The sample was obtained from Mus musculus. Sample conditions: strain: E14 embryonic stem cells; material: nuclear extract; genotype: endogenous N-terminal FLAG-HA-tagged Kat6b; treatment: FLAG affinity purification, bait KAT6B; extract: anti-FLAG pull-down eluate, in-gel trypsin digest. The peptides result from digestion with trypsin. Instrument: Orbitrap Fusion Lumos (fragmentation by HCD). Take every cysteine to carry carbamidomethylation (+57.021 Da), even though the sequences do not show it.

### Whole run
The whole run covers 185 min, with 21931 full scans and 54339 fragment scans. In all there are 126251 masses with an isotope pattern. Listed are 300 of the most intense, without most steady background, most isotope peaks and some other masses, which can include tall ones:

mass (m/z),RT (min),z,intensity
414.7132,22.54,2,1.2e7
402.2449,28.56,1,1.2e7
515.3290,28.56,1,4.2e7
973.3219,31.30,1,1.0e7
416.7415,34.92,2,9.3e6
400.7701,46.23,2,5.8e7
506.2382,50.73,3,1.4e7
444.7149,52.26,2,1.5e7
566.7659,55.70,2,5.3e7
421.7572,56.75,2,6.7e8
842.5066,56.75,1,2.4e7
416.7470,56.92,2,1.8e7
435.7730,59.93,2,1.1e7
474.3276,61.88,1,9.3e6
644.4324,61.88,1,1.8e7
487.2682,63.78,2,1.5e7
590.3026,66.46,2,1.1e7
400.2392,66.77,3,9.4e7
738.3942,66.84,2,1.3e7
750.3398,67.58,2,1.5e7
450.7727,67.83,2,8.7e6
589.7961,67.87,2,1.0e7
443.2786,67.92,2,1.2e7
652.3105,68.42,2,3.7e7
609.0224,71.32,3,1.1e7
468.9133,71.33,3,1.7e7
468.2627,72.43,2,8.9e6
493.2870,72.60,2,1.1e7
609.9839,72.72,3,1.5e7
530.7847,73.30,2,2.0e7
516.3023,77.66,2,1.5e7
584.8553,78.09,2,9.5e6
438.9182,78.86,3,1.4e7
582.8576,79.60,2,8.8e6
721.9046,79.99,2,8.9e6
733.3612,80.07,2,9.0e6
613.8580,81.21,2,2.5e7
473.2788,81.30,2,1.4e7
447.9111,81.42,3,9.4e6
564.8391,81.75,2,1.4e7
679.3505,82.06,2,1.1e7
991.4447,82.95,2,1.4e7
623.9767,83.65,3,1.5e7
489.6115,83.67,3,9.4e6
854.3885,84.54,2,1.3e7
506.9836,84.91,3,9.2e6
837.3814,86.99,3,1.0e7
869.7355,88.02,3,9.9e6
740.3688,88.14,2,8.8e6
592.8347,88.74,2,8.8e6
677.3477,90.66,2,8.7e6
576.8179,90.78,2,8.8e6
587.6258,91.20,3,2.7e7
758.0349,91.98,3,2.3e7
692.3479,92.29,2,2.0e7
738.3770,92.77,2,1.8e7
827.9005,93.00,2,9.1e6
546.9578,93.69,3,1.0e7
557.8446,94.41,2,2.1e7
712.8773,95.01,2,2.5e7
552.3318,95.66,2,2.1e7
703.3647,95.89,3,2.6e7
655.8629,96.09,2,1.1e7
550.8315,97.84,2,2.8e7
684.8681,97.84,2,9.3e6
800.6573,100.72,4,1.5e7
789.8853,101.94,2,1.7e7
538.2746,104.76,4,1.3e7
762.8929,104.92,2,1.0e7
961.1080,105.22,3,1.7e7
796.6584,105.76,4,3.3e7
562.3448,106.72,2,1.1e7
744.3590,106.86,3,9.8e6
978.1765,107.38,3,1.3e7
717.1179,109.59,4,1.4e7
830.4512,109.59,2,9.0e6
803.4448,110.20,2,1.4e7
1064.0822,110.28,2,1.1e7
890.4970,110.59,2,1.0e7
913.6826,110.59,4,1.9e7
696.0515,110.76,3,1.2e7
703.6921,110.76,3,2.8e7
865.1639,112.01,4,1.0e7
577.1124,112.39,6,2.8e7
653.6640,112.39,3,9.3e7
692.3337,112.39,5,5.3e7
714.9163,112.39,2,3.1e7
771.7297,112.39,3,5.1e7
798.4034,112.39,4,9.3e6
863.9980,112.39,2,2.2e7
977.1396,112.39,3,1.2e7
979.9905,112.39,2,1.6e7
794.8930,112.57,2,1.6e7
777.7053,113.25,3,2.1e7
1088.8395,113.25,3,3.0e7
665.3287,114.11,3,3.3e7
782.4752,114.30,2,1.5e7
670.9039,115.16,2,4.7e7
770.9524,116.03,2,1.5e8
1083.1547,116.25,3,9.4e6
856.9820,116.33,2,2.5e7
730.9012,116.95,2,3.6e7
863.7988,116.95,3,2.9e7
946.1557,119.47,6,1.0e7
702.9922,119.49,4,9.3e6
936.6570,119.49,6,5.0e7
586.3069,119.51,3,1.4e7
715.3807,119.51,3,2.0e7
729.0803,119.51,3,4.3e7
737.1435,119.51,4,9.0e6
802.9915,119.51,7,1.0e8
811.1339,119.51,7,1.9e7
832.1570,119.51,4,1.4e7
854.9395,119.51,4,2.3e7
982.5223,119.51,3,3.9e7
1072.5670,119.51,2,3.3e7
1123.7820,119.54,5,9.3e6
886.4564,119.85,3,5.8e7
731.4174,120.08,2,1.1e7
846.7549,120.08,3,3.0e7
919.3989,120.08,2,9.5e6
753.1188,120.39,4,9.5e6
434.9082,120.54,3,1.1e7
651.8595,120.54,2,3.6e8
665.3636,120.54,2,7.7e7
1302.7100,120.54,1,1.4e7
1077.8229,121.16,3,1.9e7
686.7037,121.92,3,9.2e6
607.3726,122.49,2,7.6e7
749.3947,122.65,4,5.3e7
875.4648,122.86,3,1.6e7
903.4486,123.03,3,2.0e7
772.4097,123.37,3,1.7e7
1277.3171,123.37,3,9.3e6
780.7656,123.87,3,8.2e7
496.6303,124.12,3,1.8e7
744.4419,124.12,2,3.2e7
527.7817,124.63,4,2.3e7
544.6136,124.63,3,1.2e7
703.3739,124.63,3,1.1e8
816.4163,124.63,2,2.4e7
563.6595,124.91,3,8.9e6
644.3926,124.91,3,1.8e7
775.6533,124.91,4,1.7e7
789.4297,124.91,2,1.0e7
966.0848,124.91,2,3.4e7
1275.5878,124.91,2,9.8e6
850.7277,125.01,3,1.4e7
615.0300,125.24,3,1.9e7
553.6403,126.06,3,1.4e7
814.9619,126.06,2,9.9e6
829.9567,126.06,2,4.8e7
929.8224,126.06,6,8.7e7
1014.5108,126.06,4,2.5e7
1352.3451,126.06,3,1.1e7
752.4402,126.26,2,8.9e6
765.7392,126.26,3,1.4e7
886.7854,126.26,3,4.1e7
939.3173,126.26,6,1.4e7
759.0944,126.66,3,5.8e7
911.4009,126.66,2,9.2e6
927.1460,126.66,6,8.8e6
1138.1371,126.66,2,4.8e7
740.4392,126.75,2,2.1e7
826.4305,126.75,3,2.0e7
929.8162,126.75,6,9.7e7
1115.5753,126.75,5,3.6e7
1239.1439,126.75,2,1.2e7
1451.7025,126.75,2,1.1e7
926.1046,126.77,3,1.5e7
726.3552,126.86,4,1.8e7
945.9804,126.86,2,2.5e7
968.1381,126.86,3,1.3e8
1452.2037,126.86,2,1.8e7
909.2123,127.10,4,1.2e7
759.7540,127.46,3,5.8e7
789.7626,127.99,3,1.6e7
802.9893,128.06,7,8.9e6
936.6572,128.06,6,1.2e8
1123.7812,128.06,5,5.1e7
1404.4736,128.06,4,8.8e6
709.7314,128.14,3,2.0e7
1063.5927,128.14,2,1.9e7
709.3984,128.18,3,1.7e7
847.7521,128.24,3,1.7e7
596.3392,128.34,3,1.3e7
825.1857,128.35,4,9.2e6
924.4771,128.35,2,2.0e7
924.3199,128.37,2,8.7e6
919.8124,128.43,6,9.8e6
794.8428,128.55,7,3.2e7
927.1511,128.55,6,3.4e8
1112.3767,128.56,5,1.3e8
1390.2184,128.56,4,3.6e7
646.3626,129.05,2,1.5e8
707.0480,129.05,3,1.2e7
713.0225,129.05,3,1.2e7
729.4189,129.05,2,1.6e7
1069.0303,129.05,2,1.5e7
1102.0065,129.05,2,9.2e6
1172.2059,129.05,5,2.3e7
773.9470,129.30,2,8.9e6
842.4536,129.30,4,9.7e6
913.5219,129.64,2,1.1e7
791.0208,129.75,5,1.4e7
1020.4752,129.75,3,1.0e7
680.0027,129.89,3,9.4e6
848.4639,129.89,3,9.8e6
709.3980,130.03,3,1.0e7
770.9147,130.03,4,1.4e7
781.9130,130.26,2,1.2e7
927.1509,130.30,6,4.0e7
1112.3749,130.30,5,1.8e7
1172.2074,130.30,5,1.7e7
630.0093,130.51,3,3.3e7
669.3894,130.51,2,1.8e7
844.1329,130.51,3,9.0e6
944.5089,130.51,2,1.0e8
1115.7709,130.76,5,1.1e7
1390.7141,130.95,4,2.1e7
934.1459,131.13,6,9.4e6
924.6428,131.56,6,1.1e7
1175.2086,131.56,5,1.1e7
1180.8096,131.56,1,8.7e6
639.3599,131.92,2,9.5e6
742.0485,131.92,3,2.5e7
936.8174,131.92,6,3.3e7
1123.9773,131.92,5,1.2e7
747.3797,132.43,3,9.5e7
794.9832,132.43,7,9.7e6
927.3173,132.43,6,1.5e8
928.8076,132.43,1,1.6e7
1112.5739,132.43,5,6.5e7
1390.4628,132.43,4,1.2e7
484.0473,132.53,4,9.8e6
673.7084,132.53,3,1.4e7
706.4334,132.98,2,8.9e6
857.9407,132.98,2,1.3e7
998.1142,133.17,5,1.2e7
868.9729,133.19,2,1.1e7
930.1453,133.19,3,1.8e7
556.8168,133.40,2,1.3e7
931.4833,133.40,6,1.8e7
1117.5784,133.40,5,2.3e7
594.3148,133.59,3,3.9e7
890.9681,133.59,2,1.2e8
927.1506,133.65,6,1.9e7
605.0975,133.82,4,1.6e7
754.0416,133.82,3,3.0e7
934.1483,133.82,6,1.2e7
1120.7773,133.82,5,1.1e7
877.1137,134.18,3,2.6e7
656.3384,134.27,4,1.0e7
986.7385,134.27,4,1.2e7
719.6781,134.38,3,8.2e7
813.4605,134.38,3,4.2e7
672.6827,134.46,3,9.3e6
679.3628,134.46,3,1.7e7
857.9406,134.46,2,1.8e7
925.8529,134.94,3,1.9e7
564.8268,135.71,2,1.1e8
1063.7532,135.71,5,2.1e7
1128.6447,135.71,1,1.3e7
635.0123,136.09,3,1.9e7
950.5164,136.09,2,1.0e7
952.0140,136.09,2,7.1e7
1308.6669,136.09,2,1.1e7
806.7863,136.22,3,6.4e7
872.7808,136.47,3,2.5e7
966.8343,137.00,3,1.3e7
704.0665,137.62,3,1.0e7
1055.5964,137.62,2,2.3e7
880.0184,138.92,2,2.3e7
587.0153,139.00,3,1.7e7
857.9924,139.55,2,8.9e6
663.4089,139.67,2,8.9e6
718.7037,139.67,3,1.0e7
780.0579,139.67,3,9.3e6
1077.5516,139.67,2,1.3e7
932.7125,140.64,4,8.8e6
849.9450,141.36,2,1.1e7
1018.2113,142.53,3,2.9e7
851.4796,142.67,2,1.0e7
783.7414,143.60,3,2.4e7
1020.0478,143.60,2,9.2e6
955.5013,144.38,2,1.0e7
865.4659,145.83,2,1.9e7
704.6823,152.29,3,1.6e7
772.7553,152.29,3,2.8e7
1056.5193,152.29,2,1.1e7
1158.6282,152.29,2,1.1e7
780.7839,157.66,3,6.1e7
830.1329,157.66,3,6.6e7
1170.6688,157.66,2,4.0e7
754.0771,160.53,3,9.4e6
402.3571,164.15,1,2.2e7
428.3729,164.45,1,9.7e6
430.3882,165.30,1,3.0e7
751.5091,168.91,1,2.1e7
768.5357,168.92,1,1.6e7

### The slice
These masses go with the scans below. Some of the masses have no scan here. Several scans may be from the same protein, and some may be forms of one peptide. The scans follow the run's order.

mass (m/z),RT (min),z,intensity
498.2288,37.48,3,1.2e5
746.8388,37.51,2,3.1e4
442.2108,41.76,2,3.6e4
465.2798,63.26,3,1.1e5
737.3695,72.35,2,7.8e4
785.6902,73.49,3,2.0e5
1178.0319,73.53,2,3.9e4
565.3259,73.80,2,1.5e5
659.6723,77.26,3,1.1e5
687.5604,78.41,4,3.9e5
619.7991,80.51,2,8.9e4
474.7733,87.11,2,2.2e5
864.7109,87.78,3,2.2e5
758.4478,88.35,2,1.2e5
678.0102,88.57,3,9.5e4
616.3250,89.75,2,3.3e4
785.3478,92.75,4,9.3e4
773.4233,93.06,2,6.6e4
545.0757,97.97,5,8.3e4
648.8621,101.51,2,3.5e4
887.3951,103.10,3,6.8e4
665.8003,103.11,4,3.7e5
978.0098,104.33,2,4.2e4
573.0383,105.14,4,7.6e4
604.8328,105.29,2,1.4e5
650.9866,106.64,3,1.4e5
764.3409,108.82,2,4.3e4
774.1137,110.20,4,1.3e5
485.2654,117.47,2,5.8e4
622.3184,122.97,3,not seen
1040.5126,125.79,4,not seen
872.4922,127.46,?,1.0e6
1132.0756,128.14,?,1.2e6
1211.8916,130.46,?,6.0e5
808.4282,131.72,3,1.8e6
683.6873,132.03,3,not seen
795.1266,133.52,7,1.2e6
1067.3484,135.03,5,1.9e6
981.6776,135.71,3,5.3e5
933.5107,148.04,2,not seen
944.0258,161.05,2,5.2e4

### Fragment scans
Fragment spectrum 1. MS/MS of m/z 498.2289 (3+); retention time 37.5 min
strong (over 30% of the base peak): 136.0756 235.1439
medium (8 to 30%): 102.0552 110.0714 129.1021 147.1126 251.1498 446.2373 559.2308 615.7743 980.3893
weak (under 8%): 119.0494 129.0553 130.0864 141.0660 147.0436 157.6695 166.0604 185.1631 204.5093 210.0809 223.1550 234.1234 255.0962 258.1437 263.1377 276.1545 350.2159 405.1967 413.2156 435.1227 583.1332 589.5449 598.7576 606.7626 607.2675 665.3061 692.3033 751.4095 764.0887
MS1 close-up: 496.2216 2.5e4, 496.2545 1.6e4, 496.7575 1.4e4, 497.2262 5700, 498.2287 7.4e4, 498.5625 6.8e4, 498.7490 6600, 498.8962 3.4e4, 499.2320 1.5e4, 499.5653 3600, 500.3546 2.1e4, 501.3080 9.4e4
Candidate sequences:
1. YVLHCQGTEEEK: 99%
From: Eukaryotic peptide chain release factor subunit 1 (Etf1, Q8BWY3)
Marked peaks: 102.06 = Imm-E | 110.07 = Imm-H | 129.10 = y1-H2O | 130.09 = y1-NH3 | 136.08 = Imm-Y | 147.11 = y1 | 223.16 = int LH-CO | 235.14 = a2 | 251.15 = int LH | 258.14 = y2-H2O | 263.14 = b2 | 276.15 = y2 | 350.22 = int VLH | 405.20 = y3 | 559.23 = y9²⁺ | 606.76 = y10-H2O²⁺ | 607.27 = y10-H2O²⁺ 13C | 615.77 = y10²⁺ | 665.31 = y11²⁺ | 692.30 = y6 | 980.39 = y8

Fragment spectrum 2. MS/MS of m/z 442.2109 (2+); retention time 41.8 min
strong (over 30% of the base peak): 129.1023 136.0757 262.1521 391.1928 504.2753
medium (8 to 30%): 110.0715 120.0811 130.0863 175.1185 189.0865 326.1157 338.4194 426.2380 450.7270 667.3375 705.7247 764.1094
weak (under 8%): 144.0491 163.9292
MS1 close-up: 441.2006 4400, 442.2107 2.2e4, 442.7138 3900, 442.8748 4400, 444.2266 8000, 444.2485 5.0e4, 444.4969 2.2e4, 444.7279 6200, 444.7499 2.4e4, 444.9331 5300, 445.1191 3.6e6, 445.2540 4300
Candidate sequences:
1. ESYLESR: 99%
From: Bromodomain and PHD finger-containing protein 3 (Brpf3, B2KF05)
Marked peaks: 136.08 = Imm-Y | 175.12 = y1 | 189.09 = a2 | 262.15 = y2 | 391.19 = y3 | 504.28 = y4 | 667.34 = y5

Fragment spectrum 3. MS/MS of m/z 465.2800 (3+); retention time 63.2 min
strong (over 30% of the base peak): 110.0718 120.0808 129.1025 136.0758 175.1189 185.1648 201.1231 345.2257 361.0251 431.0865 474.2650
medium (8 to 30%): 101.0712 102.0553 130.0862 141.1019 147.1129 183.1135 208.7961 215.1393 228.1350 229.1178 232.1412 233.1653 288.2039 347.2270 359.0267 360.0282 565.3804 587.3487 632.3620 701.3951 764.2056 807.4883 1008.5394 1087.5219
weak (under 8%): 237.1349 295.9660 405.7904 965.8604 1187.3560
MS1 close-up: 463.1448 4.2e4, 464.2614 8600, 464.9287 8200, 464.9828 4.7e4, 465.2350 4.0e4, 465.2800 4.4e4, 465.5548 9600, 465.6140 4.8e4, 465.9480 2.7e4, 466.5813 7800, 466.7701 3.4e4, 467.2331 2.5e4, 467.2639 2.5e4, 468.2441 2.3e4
Candidate sequences:
1. LVRPVQNLELGR: 99%
From: DNA-directed RNA polymerase I subunit RPA2 (Polr1b, P70700)
Marked peaks: 101.07 = Imm-Q | 102.06 = Imm-E | 175.12 = y1 | 185.16 = a2 | 232.14 = y2 | 345.23 = y3 | 347.23 = b6²⁺ | 474.27 = y4 | 565.38 = b5 | 587.35 = y5 | 632.36 = y11-NH3²⁺ | 701.40 = y6 | 807.49 = b7 | 1008.54 = y9-NH3

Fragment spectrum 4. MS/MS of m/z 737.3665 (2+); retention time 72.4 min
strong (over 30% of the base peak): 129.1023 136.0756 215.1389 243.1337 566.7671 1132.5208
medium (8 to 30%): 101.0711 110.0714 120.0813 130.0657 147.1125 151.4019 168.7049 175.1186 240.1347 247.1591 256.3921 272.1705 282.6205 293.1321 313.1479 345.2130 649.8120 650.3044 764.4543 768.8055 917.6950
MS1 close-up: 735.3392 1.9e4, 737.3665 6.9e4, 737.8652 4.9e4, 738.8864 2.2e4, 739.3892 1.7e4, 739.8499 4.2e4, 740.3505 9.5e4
Candidate sequences:
1. IEVPNTDCSLPTK: 90%
From: MBT domain-containing protein 1 (Mbtd1, Q6P5G3)
Marked peaks: 129.10 = y1-H2O | 147.11 = y1 | 215.14 = a2 | 243.13 = b2 | 313.15 = int PNT | 345.21 = y3 | 566.77 = y10²⁺ | 1132.52 = y10

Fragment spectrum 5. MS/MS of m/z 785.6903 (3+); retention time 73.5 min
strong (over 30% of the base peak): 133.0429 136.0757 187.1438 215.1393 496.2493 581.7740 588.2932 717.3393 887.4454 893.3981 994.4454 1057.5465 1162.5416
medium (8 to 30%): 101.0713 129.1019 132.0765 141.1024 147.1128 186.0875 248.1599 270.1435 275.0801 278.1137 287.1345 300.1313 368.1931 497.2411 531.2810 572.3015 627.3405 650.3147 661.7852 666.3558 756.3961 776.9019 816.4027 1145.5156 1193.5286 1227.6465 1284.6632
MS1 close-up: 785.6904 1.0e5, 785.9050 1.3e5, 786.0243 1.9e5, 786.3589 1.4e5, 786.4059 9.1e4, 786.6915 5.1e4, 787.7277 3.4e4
Candidate sequences:
1. TIQGNIEYNCPATNECEITK: 99%
From: Steroid hormone receptor ERR2 (Esrrb, Q61539)
Marked peaks: 101.07 = Imm-Q | 129.10 = y1-H2O | 133.04 = Imm-C(cam) | 136.08 = Imm-Y | 147.11 = y1 | 187.14 = a2 | 215.14 = b2 | 248.16 = y2 | 270.14 = int PAT | 275.08 = int NC | 278.11 = int YN | 300.13 = int QGN | 496.25 = b5-H2O | 497.24 = b5-NH3 | 581.77 = y10²⁺ | 627.34 = b6 | 650.31 = y5 | 661.79 = y11²⁺ | 756.40 = b7 | 893.40 = y7 | 994.45 = y8 | 1145.52 = y10-NH3 | 1162.54 = y10 | 1193.53 = b10
Further peaks fit a co-eluting peptide: GAGTGGLGLAVEGPSEAK [z=2] - 186.09 = b3 | 287.13 = b4 | 717.34 = y7 | 887.45 = y9 | 1057.55 = y11

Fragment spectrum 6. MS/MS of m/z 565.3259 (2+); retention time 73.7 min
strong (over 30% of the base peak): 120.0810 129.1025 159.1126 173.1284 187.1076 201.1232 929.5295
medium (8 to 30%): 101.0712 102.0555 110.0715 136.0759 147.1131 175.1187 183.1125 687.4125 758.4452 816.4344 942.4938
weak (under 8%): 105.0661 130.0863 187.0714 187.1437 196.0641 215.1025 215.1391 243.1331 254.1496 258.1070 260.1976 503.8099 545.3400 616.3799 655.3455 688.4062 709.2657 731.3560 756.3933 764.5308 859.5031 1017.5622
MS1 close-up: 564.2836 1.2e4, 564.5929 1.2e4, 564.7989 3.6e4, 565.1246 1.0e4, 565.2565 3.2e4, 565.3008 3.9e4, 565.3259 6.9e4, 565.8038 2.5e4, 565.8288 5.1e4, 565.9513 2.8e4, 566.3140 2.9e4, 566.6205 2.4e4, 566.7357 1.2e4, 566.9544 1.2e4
Candidate sequences:
1. TVLEEQGLLK: 99%
From: Condensin-2 complex subunit D3 (Ncapd3, Q6ZQK0)
Marked peaks: 101.07 = Imm-Q | 102.06 = Imm-E | 129.10 = y1-H2O | 130.09 = y1-NH3 | 147.11 = y1 | 173.13 = a2 | 183.11 = b2-H2O | 201.12 = b2 | 260.20 = y2 | 687.41 = y6 | 929.53 = y8

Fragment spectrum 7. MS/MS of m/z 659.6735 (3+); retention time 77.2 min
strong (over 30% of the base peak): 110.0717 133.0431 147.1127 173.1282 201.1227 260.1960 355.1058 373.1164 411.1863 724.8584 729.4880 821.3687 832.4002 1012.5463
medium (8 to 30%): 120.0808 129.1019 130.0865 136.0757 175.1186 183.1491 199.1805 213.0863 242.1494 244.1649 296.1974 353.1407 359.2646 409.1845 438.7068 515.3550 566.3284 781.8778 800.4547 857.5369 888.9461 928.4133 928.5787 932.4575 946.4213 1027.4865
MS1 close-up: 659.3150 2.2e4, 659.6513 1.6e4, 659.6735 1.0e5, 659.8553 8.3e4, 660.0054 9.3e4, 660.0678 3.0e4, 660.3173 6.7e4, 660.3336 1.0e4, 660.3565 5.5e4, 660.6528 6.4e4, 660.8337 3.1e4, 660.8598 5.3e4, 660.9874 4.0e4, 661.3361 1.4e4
Candidate sequences:
1. LSLTNPDSHPDTPLGTVGR: 90%
From: Bromodomain and PHD finger-containing protein 3 (Brpf3, B2KF05)
Marked peaks: 110.07 = Imm-H | 173.13 = a2 | 175.12 = y1 | 201.12 = b2 | 296.20 = b3-H2O | 411.19 = int PDTP | 724.86 = y14²⁺ | 781.88 = y15²⁺ | 800.45 = y8 | 832.40 = y16²⁺ | 888.95 = y17²⁺ | 932.46 = y18²⁺ | 1012.55 = y10

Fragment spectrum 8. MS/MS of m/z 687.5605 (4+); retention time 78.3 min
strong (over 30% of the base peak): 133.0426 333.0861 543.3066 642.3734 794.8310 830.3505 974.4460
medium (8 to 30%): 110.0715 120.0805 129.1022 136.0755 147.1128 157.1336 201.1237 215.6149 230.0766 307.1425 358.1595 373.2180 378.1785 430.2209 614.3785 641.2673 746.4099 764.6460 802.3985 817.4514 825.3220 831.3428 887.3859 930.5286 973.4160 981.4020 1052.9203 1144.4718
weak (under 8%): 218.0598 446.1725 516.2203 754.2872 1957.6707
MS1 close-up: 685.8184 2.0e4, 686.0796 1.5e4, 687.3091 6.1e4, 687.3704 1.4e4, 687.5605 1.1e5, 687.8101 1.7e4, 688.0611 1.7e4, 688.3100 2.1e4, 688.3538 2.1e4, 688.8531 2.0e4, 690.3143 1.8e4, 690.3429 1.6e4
Candidate sequences:
1. RLCLVCGDIASGYHYGVASCEACK via the M+1 peak: 99%
From: Steroid hormone receptor ERR2 (Esrrb, Q61539) (or a close relative)
Marked peaks: 110.07 = Imm-H | 129.10 = y1-H2O | 133.04 = Imm-C(cam) | 136.08 = Imm-Y | 147.11 = y1 | 215.61 = b3²⁺ | 218.06 = int CG | 307.14 = y2 | 333.09 = int CGD | 378.18 = y3 | 430.22 = b3 | 446.17 = int CGDI | 543.31 = b4 | 614.38 = a5 | 641.27 = y11²⁺ | 642.37 = b5 | 754.29 = y6 | 794.83 = y14²⁺ | 802.40 = b6 | 825.32 = y7 | 830.35 = y15²⁺ | 974.45 = b8 | 981.40 = y9 | 1052.92 = y19²⁺ | 1144.47 = y10

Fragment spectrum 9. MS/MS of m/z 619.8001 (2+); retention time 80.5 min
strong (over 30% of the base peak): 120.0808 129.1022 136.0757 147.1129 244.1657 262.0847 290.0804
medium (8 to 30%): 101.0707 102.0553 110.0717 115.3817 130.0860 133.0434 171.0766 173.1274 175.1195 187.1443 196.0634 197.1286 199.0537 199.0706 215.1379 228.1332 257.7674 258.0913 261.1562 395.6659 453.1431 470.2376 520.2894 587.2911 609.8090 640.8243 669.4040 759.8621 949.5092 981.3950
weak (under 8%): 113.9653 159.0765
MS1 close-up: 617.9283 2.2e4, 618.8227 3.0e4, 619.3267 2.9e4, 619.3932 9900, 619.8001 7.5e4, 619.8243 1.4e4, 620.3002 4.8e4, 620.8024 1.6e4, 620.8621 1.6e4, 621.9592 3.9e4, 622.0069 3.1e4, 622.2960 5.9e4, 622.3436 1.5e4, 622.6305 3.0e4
Candidate sequences:
1. CEYMLNAIPK: 90%
From: Steroid hormone receptor ERR2 (Esrrb, Q61539)
Marked peaks: 102.06 = Imm-E | 129.10 = y1-H2O | 130.09 = y1-NH3 | 133.04 = a1 | 136.08 = Imm-Y | 147.11 = y1 | 228.13 = int LN | 244.17 = y2 | 262.08 = a2 | 290.08 = b2 | 453.14 = b3 | 949.51 = y8

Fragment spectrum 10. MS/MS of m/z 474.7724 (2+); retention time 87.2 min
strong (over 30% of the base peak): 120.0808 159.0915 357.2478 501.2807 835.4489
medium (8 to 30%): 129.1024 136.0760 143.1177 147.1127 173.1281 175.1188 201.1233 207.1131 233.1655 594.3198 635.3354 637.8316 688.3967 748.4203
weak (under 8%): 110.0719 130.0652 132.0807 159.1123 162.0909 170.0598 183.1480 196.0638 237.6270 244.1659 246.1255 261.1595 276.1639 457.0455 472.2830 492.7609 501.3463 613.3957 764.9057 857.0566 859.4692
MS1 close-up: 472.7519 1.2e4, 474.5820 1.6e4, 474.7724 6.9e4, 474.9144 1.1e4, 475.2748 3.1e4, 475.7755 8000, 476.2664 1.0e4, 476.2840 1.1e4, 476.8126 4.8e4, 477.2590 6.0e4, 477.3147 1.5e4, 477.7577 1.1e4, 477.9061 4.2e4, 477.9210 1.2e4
Candidate sequences:
1. ISIYDPLK: 99%
From: Bromodomain and PHD finger-containing protein 3 (Brpf3, B2KF05)
Marked peaks: 129.10 = y1-H2O | 136.08 = Imm-Y | 147.11 = y1 | 173.13 = a2 | 201.12 = b2 | 357.25 = y3 | 472.28 = y4 | 635.34 = y5 | 748.42 = y6 | 835.45 = y7

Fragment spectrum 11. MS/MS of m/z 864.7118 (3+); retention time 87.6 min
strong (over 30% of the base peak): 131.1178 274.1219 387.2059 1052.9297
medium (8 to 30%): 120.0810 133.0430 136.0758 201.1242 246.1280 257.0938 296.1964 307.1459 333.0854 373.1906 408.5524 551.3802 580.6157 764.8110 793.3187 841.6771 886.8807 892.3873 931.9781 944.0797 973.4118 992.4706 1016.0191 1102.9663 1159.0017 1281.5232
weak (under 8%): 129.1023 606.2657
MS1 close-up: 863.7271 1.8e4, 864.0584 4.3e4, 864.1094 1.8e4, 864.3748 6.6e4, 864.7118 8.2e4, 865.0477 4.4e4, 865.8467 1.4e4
Candidate sequences:
1. LCLVCGDIASGYHYGVASCEACK via the M+2 peak: 90%
From: Steroid hormone receptor ERR2 (Esrrb, Q61539) (or a close relative)
Marked peaks: 129.10 = y1-H2O | 133.04 = Imm-C(cam) | 136.08 = Imm-Y | 246.13 = a2 | 274.12 = b2 | 307.15 = y2 | 333.09 = int CGD | 373.19 = int CLV | 387.21 = b3 | 886.88 = y16²⁺ | 1052.93 = y19²⁺ | 1159.00 = y21²⁺ | 1281.52 = y11

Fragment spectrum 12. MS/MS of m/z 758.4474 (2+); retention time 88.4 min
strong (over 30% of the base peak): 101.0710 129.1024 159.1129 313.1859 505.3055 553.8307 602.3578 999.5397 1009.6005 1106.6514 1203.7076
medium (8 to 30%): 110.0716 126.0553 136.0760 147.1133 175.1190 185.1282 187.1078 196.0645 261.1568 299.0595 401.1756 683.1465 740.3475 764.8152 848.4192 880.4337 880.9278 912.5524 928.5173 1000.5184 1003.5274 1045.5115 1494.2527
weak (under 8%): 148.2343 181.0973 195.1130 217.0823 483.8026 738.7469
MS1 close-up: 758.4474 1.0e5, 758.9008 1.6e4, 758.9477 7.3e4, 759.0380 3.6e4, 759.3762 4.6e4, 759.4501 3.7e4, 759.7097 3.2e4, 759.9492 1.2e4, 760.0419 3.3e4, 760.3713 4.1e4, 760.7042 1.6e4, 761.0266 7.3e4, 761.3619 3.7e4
Candidate sequences:
1. LAQPPPPQLLSLNK: 99%
From: Bromodomain and PHD finger-containing protein 3 (Brpf3, B2KF05)
Marked peaks: 101.07 = Imm-Q | 129.10 = y1-H2O | 147.11 = y1 | 185.13 = b2 | 195.11 = int PP | 261.16 = y2 | 313.19 = b3 | 505.31 = y9²⁺ | 553.83 = y10²⁺ | 602.36 = y11²⁺ | 912.55 = y8 | 1009.60 = y9 | 1106.65 = y10 | 1203.71 = y11

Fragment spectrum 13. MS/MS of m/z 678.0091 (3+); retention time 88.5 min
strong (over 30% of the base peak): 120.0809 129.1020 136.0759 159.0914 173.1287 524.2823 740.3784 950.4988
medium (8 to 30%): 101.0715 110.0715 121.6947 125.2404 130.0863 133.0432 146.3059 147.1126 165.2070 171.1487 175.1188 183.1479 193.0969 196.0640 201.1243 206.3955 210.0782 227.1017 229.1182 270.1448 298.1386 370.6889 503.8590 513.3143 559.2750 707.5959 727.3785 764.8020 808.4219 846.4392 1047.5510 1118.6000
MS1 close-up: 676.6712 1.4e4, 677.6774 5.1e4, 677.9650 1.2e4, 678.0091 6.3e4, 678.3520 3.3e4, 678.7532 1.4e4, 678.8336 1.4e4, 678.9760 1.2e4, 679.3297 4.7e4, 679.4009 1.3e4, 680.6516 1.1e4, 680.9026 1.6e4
Candidate sequences:
1. VVDTGSQPEAPPLPAAYYR via the M+1 peak: 90%
From: Bromodomain and PHD finger-containing protein 3 (Brpf3, B2KF05)
Marked peaks: 101.07 = Imm-Q | 136.08 = Imm-Y | 171.15 = a2 | 175.12 = y1 | 298.14 = int PEA | 370.69 = y6²⁺ | 524.28 = y9²⁺ | 559.28 = b6 | 740.38 = y6 | 950.50 = y8 | 1047.55 = y9 | 1118.60 = y10

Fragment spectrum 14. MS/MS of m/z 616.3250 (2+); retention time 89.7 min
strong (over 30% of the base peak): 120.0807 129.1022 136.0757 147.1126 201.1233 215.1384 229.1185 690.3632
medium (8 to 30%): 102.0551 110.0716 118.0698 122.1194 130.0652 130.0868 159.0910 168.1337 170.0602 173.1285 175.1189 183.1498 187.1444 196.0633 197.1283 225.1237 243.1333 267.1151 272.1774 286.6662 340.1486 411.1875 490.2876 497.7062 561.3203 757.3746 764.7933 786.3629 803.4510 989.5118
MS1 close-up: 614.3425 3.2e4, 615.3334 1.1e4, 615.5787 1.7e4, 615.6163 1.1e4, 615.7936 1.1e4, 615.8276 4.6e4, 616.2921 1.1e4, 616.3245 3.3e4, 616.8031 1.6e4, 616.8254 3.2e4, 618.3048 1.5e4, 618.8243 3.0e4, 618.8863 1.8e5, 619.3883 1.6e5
Candidate sequences:
1. ELDAIEAELTK: 99%
From: HAUS augmin-like complex subunit 1 (Haus1, Q8BHX1)
Marked peaks: 102.06 = a1 | 129.10 = y1-H2O | 130.09 = y1-NH3 | 147.11 = y1 | 215.14 = a2 | 225.12 = b2-H2O | 243.13 = b2 | 340.15 = b3-H2O | 411.19 = b4-H2O | 490.29 = y4 | 561.32 = y5 | 690.36 = y6 | 803.45 = y7 | 989.51 = y9

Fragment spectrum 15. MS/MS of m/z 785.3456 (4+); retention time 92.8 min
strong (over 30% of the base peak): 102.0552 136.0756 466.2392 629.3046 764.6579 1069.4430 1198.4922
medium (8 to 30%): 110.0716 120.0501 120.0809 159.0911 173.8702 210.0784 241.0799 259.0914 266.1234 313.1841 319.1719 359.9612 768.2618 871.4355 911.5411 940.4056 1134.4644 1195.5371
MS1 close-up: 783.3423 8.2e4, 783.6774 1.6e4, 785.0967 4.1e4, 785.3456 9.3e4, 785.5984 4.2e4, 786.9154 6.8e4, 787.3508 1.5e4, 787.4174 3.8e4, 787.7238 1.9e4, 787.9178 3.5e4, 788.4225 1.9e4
Candidate sequences:
1. KEDYQVDELSREEEEEEEEIYFSGR via the M+1 peak: 90%
From: Condensin-2 complex subunit D3 (Ncapd3, Q6ZQK0)
Marked peaks: 102.06 = Imm-E | 120.08 = Imm-F | 136.08 = Imm-Y | 241.08 = int EE-H2O | 259.09 = int EE | 319.17 = y3 | 466.24 = y4 | 629.30 = y5 | 871.44 = y7 | 940.41 = b15²⁺ | 1069.44 = b17²⁺ | 1198.49 = b19²⁺

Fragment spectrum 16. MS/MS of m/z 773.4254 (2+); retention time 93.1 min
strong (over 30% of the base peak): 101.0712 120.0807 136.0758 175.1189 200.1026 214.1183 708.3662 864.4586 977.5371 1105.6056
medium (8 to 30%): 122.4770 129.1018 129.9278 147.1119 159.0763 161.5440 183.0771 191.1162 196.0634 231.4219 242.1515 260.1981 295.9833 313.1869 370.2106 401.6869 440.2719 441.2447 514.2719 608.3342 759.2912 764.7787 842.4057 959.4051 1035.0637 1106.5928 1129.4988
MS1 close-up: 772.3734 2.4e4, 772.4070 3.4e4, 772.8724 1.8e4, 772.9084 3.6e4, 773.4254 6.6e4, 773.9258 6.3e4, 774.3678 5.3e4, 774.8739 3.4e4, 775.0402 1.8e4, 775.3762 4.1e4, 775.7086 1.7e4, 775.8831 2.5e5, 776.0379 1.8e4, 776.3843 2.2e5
Candidate sequences:
1. AQLQQLGVTLSMTR: 99%
From: Nuclear pore complex protein Nup54 (Nup54, Q8BTS4)
Marked peaks: 101.07 = Imm-Q | 175.12 = y1 | 183.08 = b2-NH3 | 200.10 = b2 | 242.15 = int QL | 313.19 = b3 | 370.21 = int QLQ | 441.24 = b4 | 608.33 = y11-H2O²⁺ | 708.37 = y6 | 864.46 = y8 | 977.54 = y9 | 1105.61 = y10

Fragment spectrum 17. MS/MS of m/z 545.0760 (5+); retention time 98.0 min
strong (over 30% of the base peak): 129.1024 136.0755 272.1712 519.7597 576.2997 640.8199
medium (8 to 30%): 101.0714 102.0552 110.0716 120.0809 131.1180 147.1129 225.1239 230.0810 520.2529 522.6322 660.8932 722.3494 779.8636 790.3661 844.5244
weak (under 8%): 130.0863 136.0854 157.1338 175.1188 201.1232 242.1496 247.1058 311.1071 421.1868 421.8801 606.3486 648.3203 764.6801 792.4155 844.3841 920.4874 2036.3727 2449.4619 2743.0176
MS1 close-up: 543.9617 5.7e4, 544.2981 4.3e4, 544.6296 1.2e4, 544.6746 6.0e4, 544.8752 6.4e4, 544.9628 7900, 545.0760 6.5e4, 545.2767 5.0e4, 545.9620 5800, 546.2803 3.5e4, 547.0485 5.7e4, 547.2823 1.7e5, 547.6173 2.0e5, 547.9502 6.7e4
Candidate sequences:
1. LQDLLHEALQDYELSQRHEEPR via the M+2 peak: 85%
From: Steroid hormone receptor ERR2 (Esrrb, Q61539)
Marked peaks: 101.07 = Imm-Q | 102.06 = Imm-E | 110.07 = Imm-H | 136.08 = Imm-Y | 175.12 = y1 | 201.12 = int LS | 225.12 = b2-NH3 | 242.15 = b2 | 272.17 = y2 | 519.76 = y8²⁺ | 576.30 = y9²⁺ | 640.82 = y10²⁺ | 722.35 = y11²⁺ | 779.86 = y12²⁺ | 920.49 = b8

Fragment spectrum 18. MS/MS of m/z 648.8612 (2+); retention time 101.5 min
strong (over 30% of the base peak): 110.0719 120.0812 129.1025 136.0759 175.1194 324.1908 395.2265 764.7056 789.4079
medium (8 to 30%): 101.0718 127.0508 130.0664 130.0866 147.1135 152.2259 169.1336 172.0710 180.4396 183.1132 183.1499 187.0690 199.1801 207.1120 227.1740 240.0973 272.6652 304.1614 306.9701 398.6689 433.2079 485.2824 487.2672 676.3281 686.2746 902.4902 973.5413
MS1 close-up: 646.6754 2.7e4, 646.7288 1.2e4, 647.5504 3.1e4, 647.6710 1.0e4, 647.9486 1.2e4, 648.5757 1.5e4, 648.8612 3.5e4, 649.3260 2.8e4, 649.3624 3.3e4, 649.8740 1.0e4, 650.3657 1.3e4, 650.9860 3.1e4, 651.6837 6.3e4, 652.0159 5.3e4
Candidate sequences:
1. (-17.03)-QLVALLKDEER: 99%
From: Epsin-2 (Epn2, Q8CHU3)
Marked peaks: 101.07 = Imm-Q | 175.12 = y1 | 207.11 = b2-H2O | 304.16 = y2 | 324.19 = b3 | 395.23 = b4 | 433.21 = y3 | 487.27 = y8²⁺ | 676.33 = y5 | 789.41 = y6 | 902.49 = y7 | 973.54 = y8

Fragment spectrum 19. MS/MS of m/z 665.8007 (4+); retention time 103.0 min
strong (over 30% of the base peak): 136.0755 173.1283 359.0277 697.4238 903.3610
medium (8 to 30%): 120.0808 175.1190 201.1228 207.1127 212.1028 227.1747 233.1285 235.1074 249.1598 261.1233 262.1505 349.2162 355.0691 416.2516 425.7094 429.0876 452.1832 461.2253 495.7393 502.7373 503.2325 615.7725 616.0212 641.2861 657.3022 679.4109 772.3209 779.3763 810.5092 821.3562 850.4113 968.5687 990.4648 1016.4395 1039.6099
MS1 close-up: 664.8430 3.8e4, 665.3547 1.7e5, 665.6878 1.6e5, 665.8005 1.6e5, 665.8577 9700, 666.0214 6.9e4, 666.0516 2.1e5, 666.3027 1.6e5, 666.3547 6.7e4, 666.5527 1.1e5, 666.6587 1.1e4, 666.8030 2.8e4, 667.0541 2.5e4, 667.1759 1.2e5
Candidate sequences:
1. SLPYDDKLAYAEDYIMDEEHSR: 90%
From: Steroid hormone receptor ERR2 (Esrrb, Q61539)
Marked peaks: 136.08 = Imm-Y | 173.13 = a2 | 175.12 = y1 | 201.12 = b2 | 262.15 = y2 | 452.18 = y7²⁺ | 615.77 = y20⁴⁺ | 616.02 = y20⁴⁺ 13C | 772.32 = y6 | 903.36 = y7 | 1016.44 = y8

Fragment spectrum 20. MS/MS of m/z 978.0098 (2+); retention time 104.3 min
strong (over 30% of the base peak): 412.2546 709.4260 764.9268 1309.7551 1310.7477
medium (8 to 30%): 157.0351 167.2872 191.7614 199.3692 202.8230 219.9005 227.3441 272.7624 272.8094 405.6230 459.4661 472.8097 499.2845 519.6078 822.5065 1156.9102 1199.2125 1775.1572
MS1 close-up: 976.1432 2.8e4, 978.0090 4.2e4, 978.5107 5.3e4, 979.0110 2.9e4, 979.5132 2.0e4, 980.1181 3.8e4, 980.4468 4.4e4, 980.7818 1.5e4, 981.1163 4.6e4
Candidate sequences:
1. LDSENSPYLNLPISPPAK: 90%
From: Steroid hormone receptor ERR2 (Esrrb, Q61539)
Marked peaks: 412.25 = y4 | 499.28 = y5 | 709.43 = y7 | 822.51 = y8 | 1309.76 = y12 | 1310.75 = y12 13C

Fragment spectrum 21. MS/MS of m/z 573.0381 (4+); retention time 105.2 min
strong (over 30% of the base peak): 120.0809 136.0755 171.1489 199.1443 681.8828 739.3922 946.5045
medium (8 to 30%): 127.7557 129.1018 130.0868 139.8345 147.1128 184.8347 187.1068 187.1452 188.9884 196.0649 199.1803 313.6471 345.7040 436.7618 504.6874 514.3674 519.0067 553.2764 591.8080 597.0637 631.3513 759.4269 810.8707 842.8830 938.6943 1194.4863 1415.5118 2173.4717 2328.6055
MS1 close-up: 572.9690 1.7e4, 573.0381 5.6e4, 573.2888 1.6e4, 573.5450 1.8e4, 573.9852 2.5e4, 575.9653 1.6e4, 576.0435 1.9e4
Candidate sequences:
1. ADGHSSVSADTFELLVDRLEK: 90%
From: Bromodomain and PHD finger-containing protein 3 (Brpf3, B2KF05)
Marked peaks: 120.08 = Imm-F | 129.10 = y1-H2O | 130.09 = y1-NH3 | 147.11 = y1 | 436.76 = y7²⁺ | 631.35 = y10²⁺ | 681.88 = y11²⁺ | 739.39 = y12²⁺ | 759.43 = y6 | 946.50 = y17-NH3²⁺

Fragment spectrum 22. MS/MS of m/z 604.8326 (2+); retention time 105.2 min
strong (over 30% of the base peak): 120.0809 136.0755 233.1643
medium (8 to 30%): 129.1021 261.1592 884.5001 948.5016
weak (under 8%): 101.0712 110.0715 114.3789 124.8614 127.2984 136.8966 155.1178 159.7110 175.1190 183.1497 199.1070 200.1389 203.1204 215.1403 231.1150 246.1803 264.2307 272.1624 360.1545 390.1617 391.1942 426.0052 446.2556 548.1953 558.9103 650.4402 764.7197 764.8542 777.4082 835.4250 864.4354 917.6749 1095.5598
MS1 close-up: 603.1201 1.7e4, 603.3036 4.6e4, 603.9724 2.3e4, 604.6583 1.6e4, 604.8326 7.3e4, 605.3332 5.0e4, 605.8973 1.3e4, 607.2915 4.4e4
Candidate sequences:
1. LFLEM(+15.99)LEAKV: 99%
From: Steroid hormone receptor ERR2 (Esrrb, Q61539) (or a close relative)
Marked peaks: 120.08 = Imm-F | 200.14 = int AK | 233.16 = a2 | 246.18 = y2 | 261.16 = b2 | 446.26 = y4 | 835.43 = y7 | 884.50 = y8-CH4SO | 948.50 = y8 | 1095.56 = y9

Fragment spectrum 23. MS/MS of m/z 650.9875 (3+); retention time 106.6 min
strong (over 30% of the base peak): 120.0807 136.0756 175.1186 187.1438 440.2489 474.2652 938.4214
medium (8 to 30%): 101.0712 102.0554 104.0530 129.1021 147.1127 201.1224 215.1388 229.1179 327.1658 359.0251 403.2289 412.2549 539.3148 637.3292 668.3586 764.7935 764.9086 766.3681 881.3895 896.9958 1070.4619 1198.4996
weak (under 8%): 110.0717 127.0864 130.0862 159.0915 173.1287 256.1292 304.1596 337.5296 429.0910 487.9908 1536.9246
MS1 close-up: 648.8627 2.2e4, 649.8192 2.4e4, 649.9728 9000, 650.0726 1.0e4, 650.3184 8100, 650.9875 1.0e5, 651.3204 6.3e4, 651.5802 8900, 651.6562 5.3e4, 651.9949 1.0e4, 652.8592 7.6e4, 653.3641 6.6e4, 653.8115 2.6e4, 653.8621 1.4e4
Candidate sequences:
1. TIPGTALVEMGDEYAVER: 99%
From: Heterogeneous nuclear ribonucleoprotein L-like (Hnrnpll, Q921F4)
Marked peaks: 102.06 = Imm-E | 104.05 = Imm-M | 136.08 = Imm-Y | 175.12 = y1 | 187.14 = a2 | 201.12 = int VE-CO | 215.14 = b2 | 229.12 = int VE | 256.13 = int PGT | 304.16 = y2 | 327.17 = int PGTA | 403.23 = y3 | 440.25 = int PGTAL | 474.27 = y4 | 539.31 = int PGTALV | 637.33 = y5 | 766.37 = y6 | 881.39 = y7 | 938.42 = y8 | 1198.50 = y10

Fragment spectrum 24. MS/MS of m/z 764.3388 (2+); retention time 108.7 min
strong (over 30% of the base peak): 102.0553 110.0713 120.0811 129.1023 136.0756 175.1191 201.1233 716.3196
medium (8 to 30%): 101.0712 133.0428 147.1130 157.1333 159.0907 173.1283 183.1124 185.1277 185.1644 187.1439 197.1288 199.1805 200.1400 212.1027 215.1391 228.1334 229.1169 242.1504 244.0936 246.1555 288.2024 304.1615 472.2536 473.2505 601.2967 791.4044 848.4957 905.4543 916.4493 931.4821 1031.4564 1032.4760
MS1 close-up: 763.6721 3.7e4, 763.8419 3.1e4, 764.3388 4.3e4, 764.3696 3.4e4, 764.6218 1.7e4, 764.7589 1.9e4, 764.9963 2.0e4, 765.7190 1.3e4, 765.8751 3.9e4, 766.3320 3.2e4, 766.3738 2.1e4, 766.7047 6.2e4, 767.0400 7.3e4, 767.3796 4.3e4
Candidate sequences: unknown

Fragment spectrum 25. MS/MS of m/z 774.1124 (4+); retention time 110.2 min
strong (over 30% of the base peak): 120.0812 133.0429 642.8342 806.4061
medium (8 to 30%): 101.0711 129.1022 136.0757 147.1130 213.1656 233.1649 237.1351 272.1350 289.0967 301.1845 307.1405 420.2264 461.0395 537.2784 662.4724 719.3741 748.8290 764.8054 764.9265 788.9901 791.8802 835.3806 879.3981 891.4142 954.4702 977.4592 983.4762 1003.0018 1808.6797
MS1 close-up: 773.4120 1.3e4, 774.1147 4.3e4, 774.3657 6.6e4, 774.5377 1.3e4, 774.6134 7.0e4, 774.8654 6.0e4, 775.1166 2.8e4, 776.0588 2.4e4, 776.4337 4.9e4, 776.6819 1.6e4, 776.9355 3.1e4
Candidate sequences:
1. DRPPAPEDVSMKEESLCQAFSDALLCK: 90%
From: G2/mitotic-specific cyclin-B2 (Ccnb2, P30276)
Marked peaks: 101.07 = Imm-Q | 120.08 = Imm-F | 129.10 = y1-H2O | 133.04 = Imm-C(cam) | 147.11 = y1 | 272.14 = b2 | 307.14 = y2 | 420.23 = y3 | 537.28 = b5 | 719.37 = y6 | 806.41 = y7 | 891.41 = b16²⁺ | 977.46 = b9

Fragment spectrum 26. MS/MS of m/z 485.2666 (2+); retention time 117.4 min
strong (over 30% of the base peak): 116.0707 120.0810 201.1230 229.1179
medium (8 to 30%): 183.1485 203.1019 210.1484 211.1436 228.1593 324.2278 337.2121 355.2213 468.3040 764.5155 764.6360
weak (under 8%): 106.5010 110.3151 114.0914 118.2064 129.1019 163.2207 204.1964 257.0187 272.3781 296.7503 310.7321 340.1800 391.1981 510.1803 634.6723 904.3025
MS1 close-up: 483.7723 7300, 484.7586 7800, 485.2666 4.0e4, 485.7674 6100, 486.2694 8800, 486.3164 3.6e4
Candidate sequences:
1. DLASPLLGSP: 90%
From: G2/mitotic-specific cyclin-B2 (Ccnb2, P30276)
Marked peaks: 116.07 = y1 | 183.15 = int PL-CO | 201.12 = a2 | 203.10 = y2 | 211.14 = int PL | 229.12 = b2 | 324.23 = int PLL

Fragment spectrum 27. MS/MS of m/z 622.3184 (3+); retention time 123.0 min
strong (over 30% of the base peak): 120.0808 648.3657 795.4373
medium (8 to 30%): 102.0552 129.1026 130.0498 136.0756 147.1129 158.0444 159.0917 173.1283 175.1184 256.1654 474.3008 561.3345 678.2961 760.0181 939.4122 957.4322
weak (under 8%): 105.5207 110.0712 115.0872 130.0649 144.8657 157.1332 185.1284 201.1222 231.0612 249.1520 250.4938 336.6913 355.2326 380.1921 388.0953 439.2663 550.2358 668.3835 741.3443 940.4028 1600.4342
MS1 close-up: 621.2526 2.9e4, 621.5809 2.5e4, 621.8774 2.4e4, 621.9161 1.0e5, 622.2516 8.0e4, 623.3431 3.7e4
Candidate sequences:
1. LEHVDFESLFSSLSVR: 99%
From: DENN domain-containing protein 2A (Dennd2a, Q8C4S8)
Marked peaks: 102.06 = Imm-E | 110.07 = Imm-H | 120.08 = Imm-F | 173.13 = int SL-CO | 175.12 = y1 | 201.12 = int SL | 380.19 = b3 | 474.30 = y4 | 561.33 = y5 | 648.37 = y6 | 795.44 = y7 | 939.41 = b8-H2O | 957.43 = b8

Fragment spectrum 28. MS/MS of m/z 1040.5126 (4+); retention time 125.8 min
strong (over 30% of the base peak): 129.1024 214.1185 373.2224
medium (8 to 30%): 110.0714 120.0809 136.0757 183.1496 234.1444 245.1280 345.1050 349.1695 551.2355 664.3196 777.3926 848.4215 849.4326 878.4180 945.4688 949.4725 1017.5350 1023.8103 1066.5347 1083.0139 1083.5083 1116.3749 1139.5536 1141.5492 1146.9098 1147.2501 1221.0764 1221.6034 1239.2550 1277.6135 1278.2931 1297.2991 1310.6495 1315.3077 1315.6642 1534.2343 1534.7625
Candidate sequences:
1. VNIDFEPFKPIN(+0.98)TSLYLCDNKFHTEALTALLSDDSK via the M+2 peak: 85%
From: Eukaryotic peptide chain release factor subunit 1 (Etf1, Q8BWY3)
Marked peaks: 110.07 = Imm-H | 120.08 = Imm-F | 129.10 = y1-H2O | 136.08 = Imm-Y | 214.12 = b2 | 234.14 = y2 | 245.13 = int PF | 349.17 = y3 | 373.22 = int PFK | 551.24 = y5 | 664.32 = y6 | 777.39 = y7 | 848.42 = y8 | 849.43 = y8 13C | 945.47 = y17²⁺ | 949.47 = y9 | 1083.01 = y19²⁺ | 1083.51 = y19²⁺ 13C | 1139.55 = y20²⁺ | 1147.25 = y30³⁺ | 1221.08 = y21²⁺ | 1239.26 = y32³⁺ | 1277.61 = y22²⁺ | 1315.31 = y34³⁺ | 1534.23 = y27²⁺

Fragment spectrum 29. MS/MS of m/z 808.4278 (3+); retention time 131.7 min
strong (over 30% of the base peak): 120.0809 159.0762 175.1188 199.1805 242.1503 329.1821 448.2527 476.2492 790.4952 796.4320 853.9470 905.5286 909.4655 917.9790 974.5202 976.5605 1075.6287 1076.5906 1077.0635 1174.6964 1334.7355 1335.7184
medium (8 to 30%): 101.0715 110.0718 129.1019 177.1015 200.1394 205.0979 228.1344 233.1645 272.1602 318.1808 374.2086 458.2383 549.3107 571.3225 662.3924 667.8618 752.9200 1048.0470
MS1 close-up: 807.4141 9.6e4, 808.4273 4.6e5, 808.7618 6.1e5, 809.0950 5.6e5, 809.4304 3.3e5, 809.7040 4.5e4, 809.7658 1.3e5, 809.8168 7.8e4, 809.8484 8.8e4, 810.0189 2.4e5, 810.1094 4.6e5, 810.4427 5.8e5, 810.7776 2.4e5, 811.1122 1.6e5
Candidate sequences:
1. TGLGFLQDSGLCVVADKLNFLR: 99%
From: DNA-directed RNA polymerase I subunit RPA2 (Polr1b, P70700)
Marked peaks: 101.07 = Imm-Q | 120.08 = Imm-F | 159.08 = b2 | 175.12 = y1 | 177.10 = int GF-CO | 200.14 = int LN-CO | 205.10 = int GF | 228.13 = int LN | 242.15 = int LQ | 272.16 = b3 | 318.18 = int LGF | 329.18 = b4 | 448.25 = a5 | 458.24 = b5-H2O | 476.25 = b5 | 549.31 = y4 | 571.32 = b6-H2O | 662.39 = y5 | 667.86 = y11²⁺ | 752.92 = y13²⁺ | 790.50 = y6 | 796.43 = y14²⁺ | 853.95 = y15²⁺ | 905.53 = y7 | 909.47 = y16-NH3²⁺ | 917.98 = y16²⁺ | 974.52 = y17²⁺ | 976.56 = y8 | 1048.05 = y18²⁺ | 1075.63 = y9 | 1174.70 = y10 | 1334.74 = y11

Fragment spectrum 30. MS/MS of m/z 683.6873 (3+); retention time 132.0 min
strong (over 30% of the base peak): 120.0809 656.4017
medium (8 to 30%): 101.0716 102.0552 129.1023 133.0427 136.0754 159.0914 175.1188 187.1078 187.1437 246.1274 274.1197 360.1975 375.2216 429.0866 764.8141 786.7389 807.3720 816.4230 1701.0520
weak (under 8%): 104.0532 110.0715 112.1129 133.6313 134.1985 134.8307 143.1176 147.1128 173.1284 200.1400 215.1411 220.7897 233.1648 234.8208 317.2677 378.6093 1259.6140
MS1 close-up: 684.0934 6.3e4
Candidate sequences:
1. CIFTLGDIAQLCPAIVEK via the M+1 peak: 85%
From: Condensin-2 complex subunit D3 (Ncapd3, Q6ZQK0)
Marked peaks: 101.07 = Imm-Q | 102.06 = Imm-E | 120.08 = Imm-F | 129.10 = y1-H2O | 133.04 = a1 | 147.11 = y1 | 246.13 = a2 | 274.12 = b2 | 375.22 = y3 | 656.40 = y6 | 807.37 = b7 | 816.42 = y7

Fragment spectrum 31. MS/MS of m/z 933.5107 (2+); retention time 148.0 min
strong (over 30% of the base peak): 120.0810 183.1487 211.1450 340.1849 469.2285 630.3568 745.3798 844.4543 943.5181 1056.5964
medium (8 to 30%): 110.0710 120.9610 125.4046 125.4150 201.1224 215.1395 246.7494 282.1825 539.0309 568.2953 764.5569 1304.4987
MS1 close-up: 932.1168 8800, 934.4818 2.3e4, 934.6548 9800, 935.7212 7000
Candidate sequences:
1. ELPLEEVLVVDLINDR: 90%
From: DENN domain-containing protein 2A (Dennd2a, Q8C4S8)
Marked peaks: 183.15 = int LP-CO | 211.15 = int LP | 215.14 = a2 | 340.18 = b3 | 469.23 = int PLEE | 568.30 = int PLEEV | 630.36 = y5 | 745.38 = y6 | 844.45 = y7 | 943.52 = y8 | 1056.60 = y9

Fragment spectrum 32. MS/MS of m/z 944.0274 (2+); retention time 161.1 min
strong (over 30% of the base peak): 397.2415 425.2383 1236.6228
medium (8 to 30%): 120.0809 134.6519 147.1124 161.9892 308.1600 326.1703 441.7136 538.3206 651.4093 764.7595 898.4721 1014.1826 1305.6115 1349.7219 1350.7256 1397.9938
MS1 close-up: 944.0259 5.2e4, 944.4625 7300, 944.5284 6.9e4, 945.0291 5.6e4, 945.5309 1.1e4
Candidate sequences:
1. (-17.03)-QTLVLLTNLLQEEYVK: 90%
From: Condensin-2 complex subunit D3 (Ncapd3, Q6ZQK0)
Marked peaks: 147.11 = y1 | 308.16 = b3-H2O | 326.17 = b3 | 397.24 = a4 | 425.24 = b4 | 538.32 = b5 | 651.41 = b6 | 1349.72 = y11 | 1350.73 = y11 13C

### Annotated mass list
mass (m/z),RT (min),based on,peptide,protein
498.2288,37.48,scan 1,YVLHCQGTEEEK,Etf1
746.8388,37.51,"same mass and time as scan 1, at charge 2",YVLHCQGTEEEK,Etf1
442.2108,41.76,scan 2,ESYLESR,Brpf3
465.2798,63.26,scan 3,LVRPVQNLELGR,Polr1b
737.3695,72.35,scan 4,IEVPNTDCSLPTK,Mbtd1
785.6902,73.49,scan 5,TIQGNIEYNCPATNECEITK,Esrrb
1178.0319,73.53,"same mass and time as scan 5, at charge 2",TIQGNIEYNCPATNECEITK,Esrrb
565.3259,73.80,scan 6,TVLEEQGLLK,Ncapd3
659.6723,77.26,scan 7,LSLTNPDSHPDTPLGTVGR,Brpf3
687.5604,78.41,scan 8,RLCLVCGDIASGYHYGVASCEACK via the M+1 peak,Esrrb (or a close relative)
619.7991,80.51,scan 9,CEYMLNAIPK,Esrrb
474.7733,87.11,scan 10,ISIYDPLK,Brpf3
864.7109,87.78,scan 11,LCLVCGDIASGYHYGVASCEACK via the M+2 peak,Esrrb (or a close relative)
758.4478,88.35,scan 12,LAQPPPPQLLSLNK,Brpf3
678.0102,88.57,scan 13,VVDTGSQPEAPPLPAAYYR via the M+1 peak,Brpf3
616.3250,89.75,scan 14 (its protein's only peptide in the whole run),ELDAIEAELTK,Haus1 (rests on one peptide)
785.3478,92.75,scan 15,KEDYQVDELSREEEEEEEEIYFSGR via the M+1 peak,Ncapd3
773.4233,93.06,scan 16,AQLQQLGVTLSMTR,Nup54
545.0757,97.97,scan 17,LQDLLHEALQDYELSQRHEEPR via the M+2 peak,Esrrb
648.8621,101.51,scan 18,(-17.03)-QLVALLKDEER,Epn2
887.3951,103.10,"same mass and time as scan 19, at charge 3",SLPYDDKLAYAEDYIMDEEHSR,Esrrb
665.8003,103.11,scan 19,SLPYDDKLAYAEDYIMDEEHSR,Esrrb
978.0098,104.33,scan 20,LDSENSPYLNLPISPPAK,Esrrb
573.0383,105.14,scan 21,ADGHSSVSADTFELLVDRLEK,Brpf3
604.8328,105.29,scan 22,LFLEM(+15.99)LEAKV,Esrrb (or a close relative)
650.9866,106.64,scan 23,TIPGTALVEMGDEYAVER,Hnrnpll
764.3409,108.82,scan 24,unlabelled,-
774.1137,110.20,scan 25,DRPPAPEDVSMKEESLCQAFSDALLCK,Ccnb2
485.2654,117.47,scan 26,DLASPLLGSP,Ccnb2
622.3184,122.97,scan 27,LEHVDFESLFSSLSVR,Dennd2a
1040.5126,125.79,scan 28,VNIDFEPFKPIN(+0.98)TSLYLCDNKFHTEALTALLSDDSK via the M+2 peak,Etf1
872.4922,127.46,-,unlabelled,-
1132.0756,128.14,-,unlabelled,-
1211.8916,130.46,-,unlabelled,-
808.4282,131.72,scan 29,TGLGFLQDSGLCVVADKLNFLR,Polr1b
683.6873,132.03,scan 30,CIFTLGDIAQLCPAIVEK via the M+1 peak,Ncapd3
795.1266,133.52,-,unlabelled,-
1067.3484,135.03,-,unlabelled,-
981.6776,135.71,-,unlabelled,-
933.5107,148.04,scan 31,ELPLEEVLVVDLINDR,Dennd2a
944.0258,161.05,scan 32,(-17.03)-QTLVLLTNLLQEEYVK,Ncapd3

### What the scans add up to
- Scans 1 and 28: 2 peptides of Eukaryotic peptide chain release factor subunit 1 (Etf1, Q8BWY3). These scans cover residues 110-145 and 331-342 of its 437 residues.
- Scans 2, 7, 10, 12, 13 and 21: 6 peptides of Bromodomain and PHD finger-containing protein 3 (Brpf3, B2KF05). These scans cover residues 52-59, 121-139, 173-200, 781-794 and 906-924 of its 1204 residues.
- Scans 3 and 29: 2 peptides of DNA-directed RNA polymerase I subunit RPA2 (Polr1b, P70700). These scans cover residues 443-464 and 619-630 of its 1135 residues.
- Scans 5, 8, 9, 11, 17, 19, 20 and 22: 8 peptides of Steroid hormone receptor ERR2 (Esrrb, Q61539). These scans cover residues 91-124, 130-149, 189-206, 292-313, 366-387 and 424-433 of its 433 residues. 3 of the peptides could also come from a close relative.
- Scans 6, 15, 30 and 32: 4 peptides of Condensin-2 complex subunit D3 (Ncapd3, Q6ZQK0). These scans cover residues 184-208, 807-816, 851-868 and 992-1007 of its 1506 residues.
- Scans 25 and 26: 2 peptides of G2/mitotic-specific cyclin-B2 (Ccnb2, P30276). These scans cover residues 90-116 and 389-398 of its 398 residues.
- Scans 27 and 31: 2 peptides of DENN domain-containing protein 2A (Dennd2a, Q8C4S8). These scans cover residues 731-746 and 823-838 of its 1000 residues.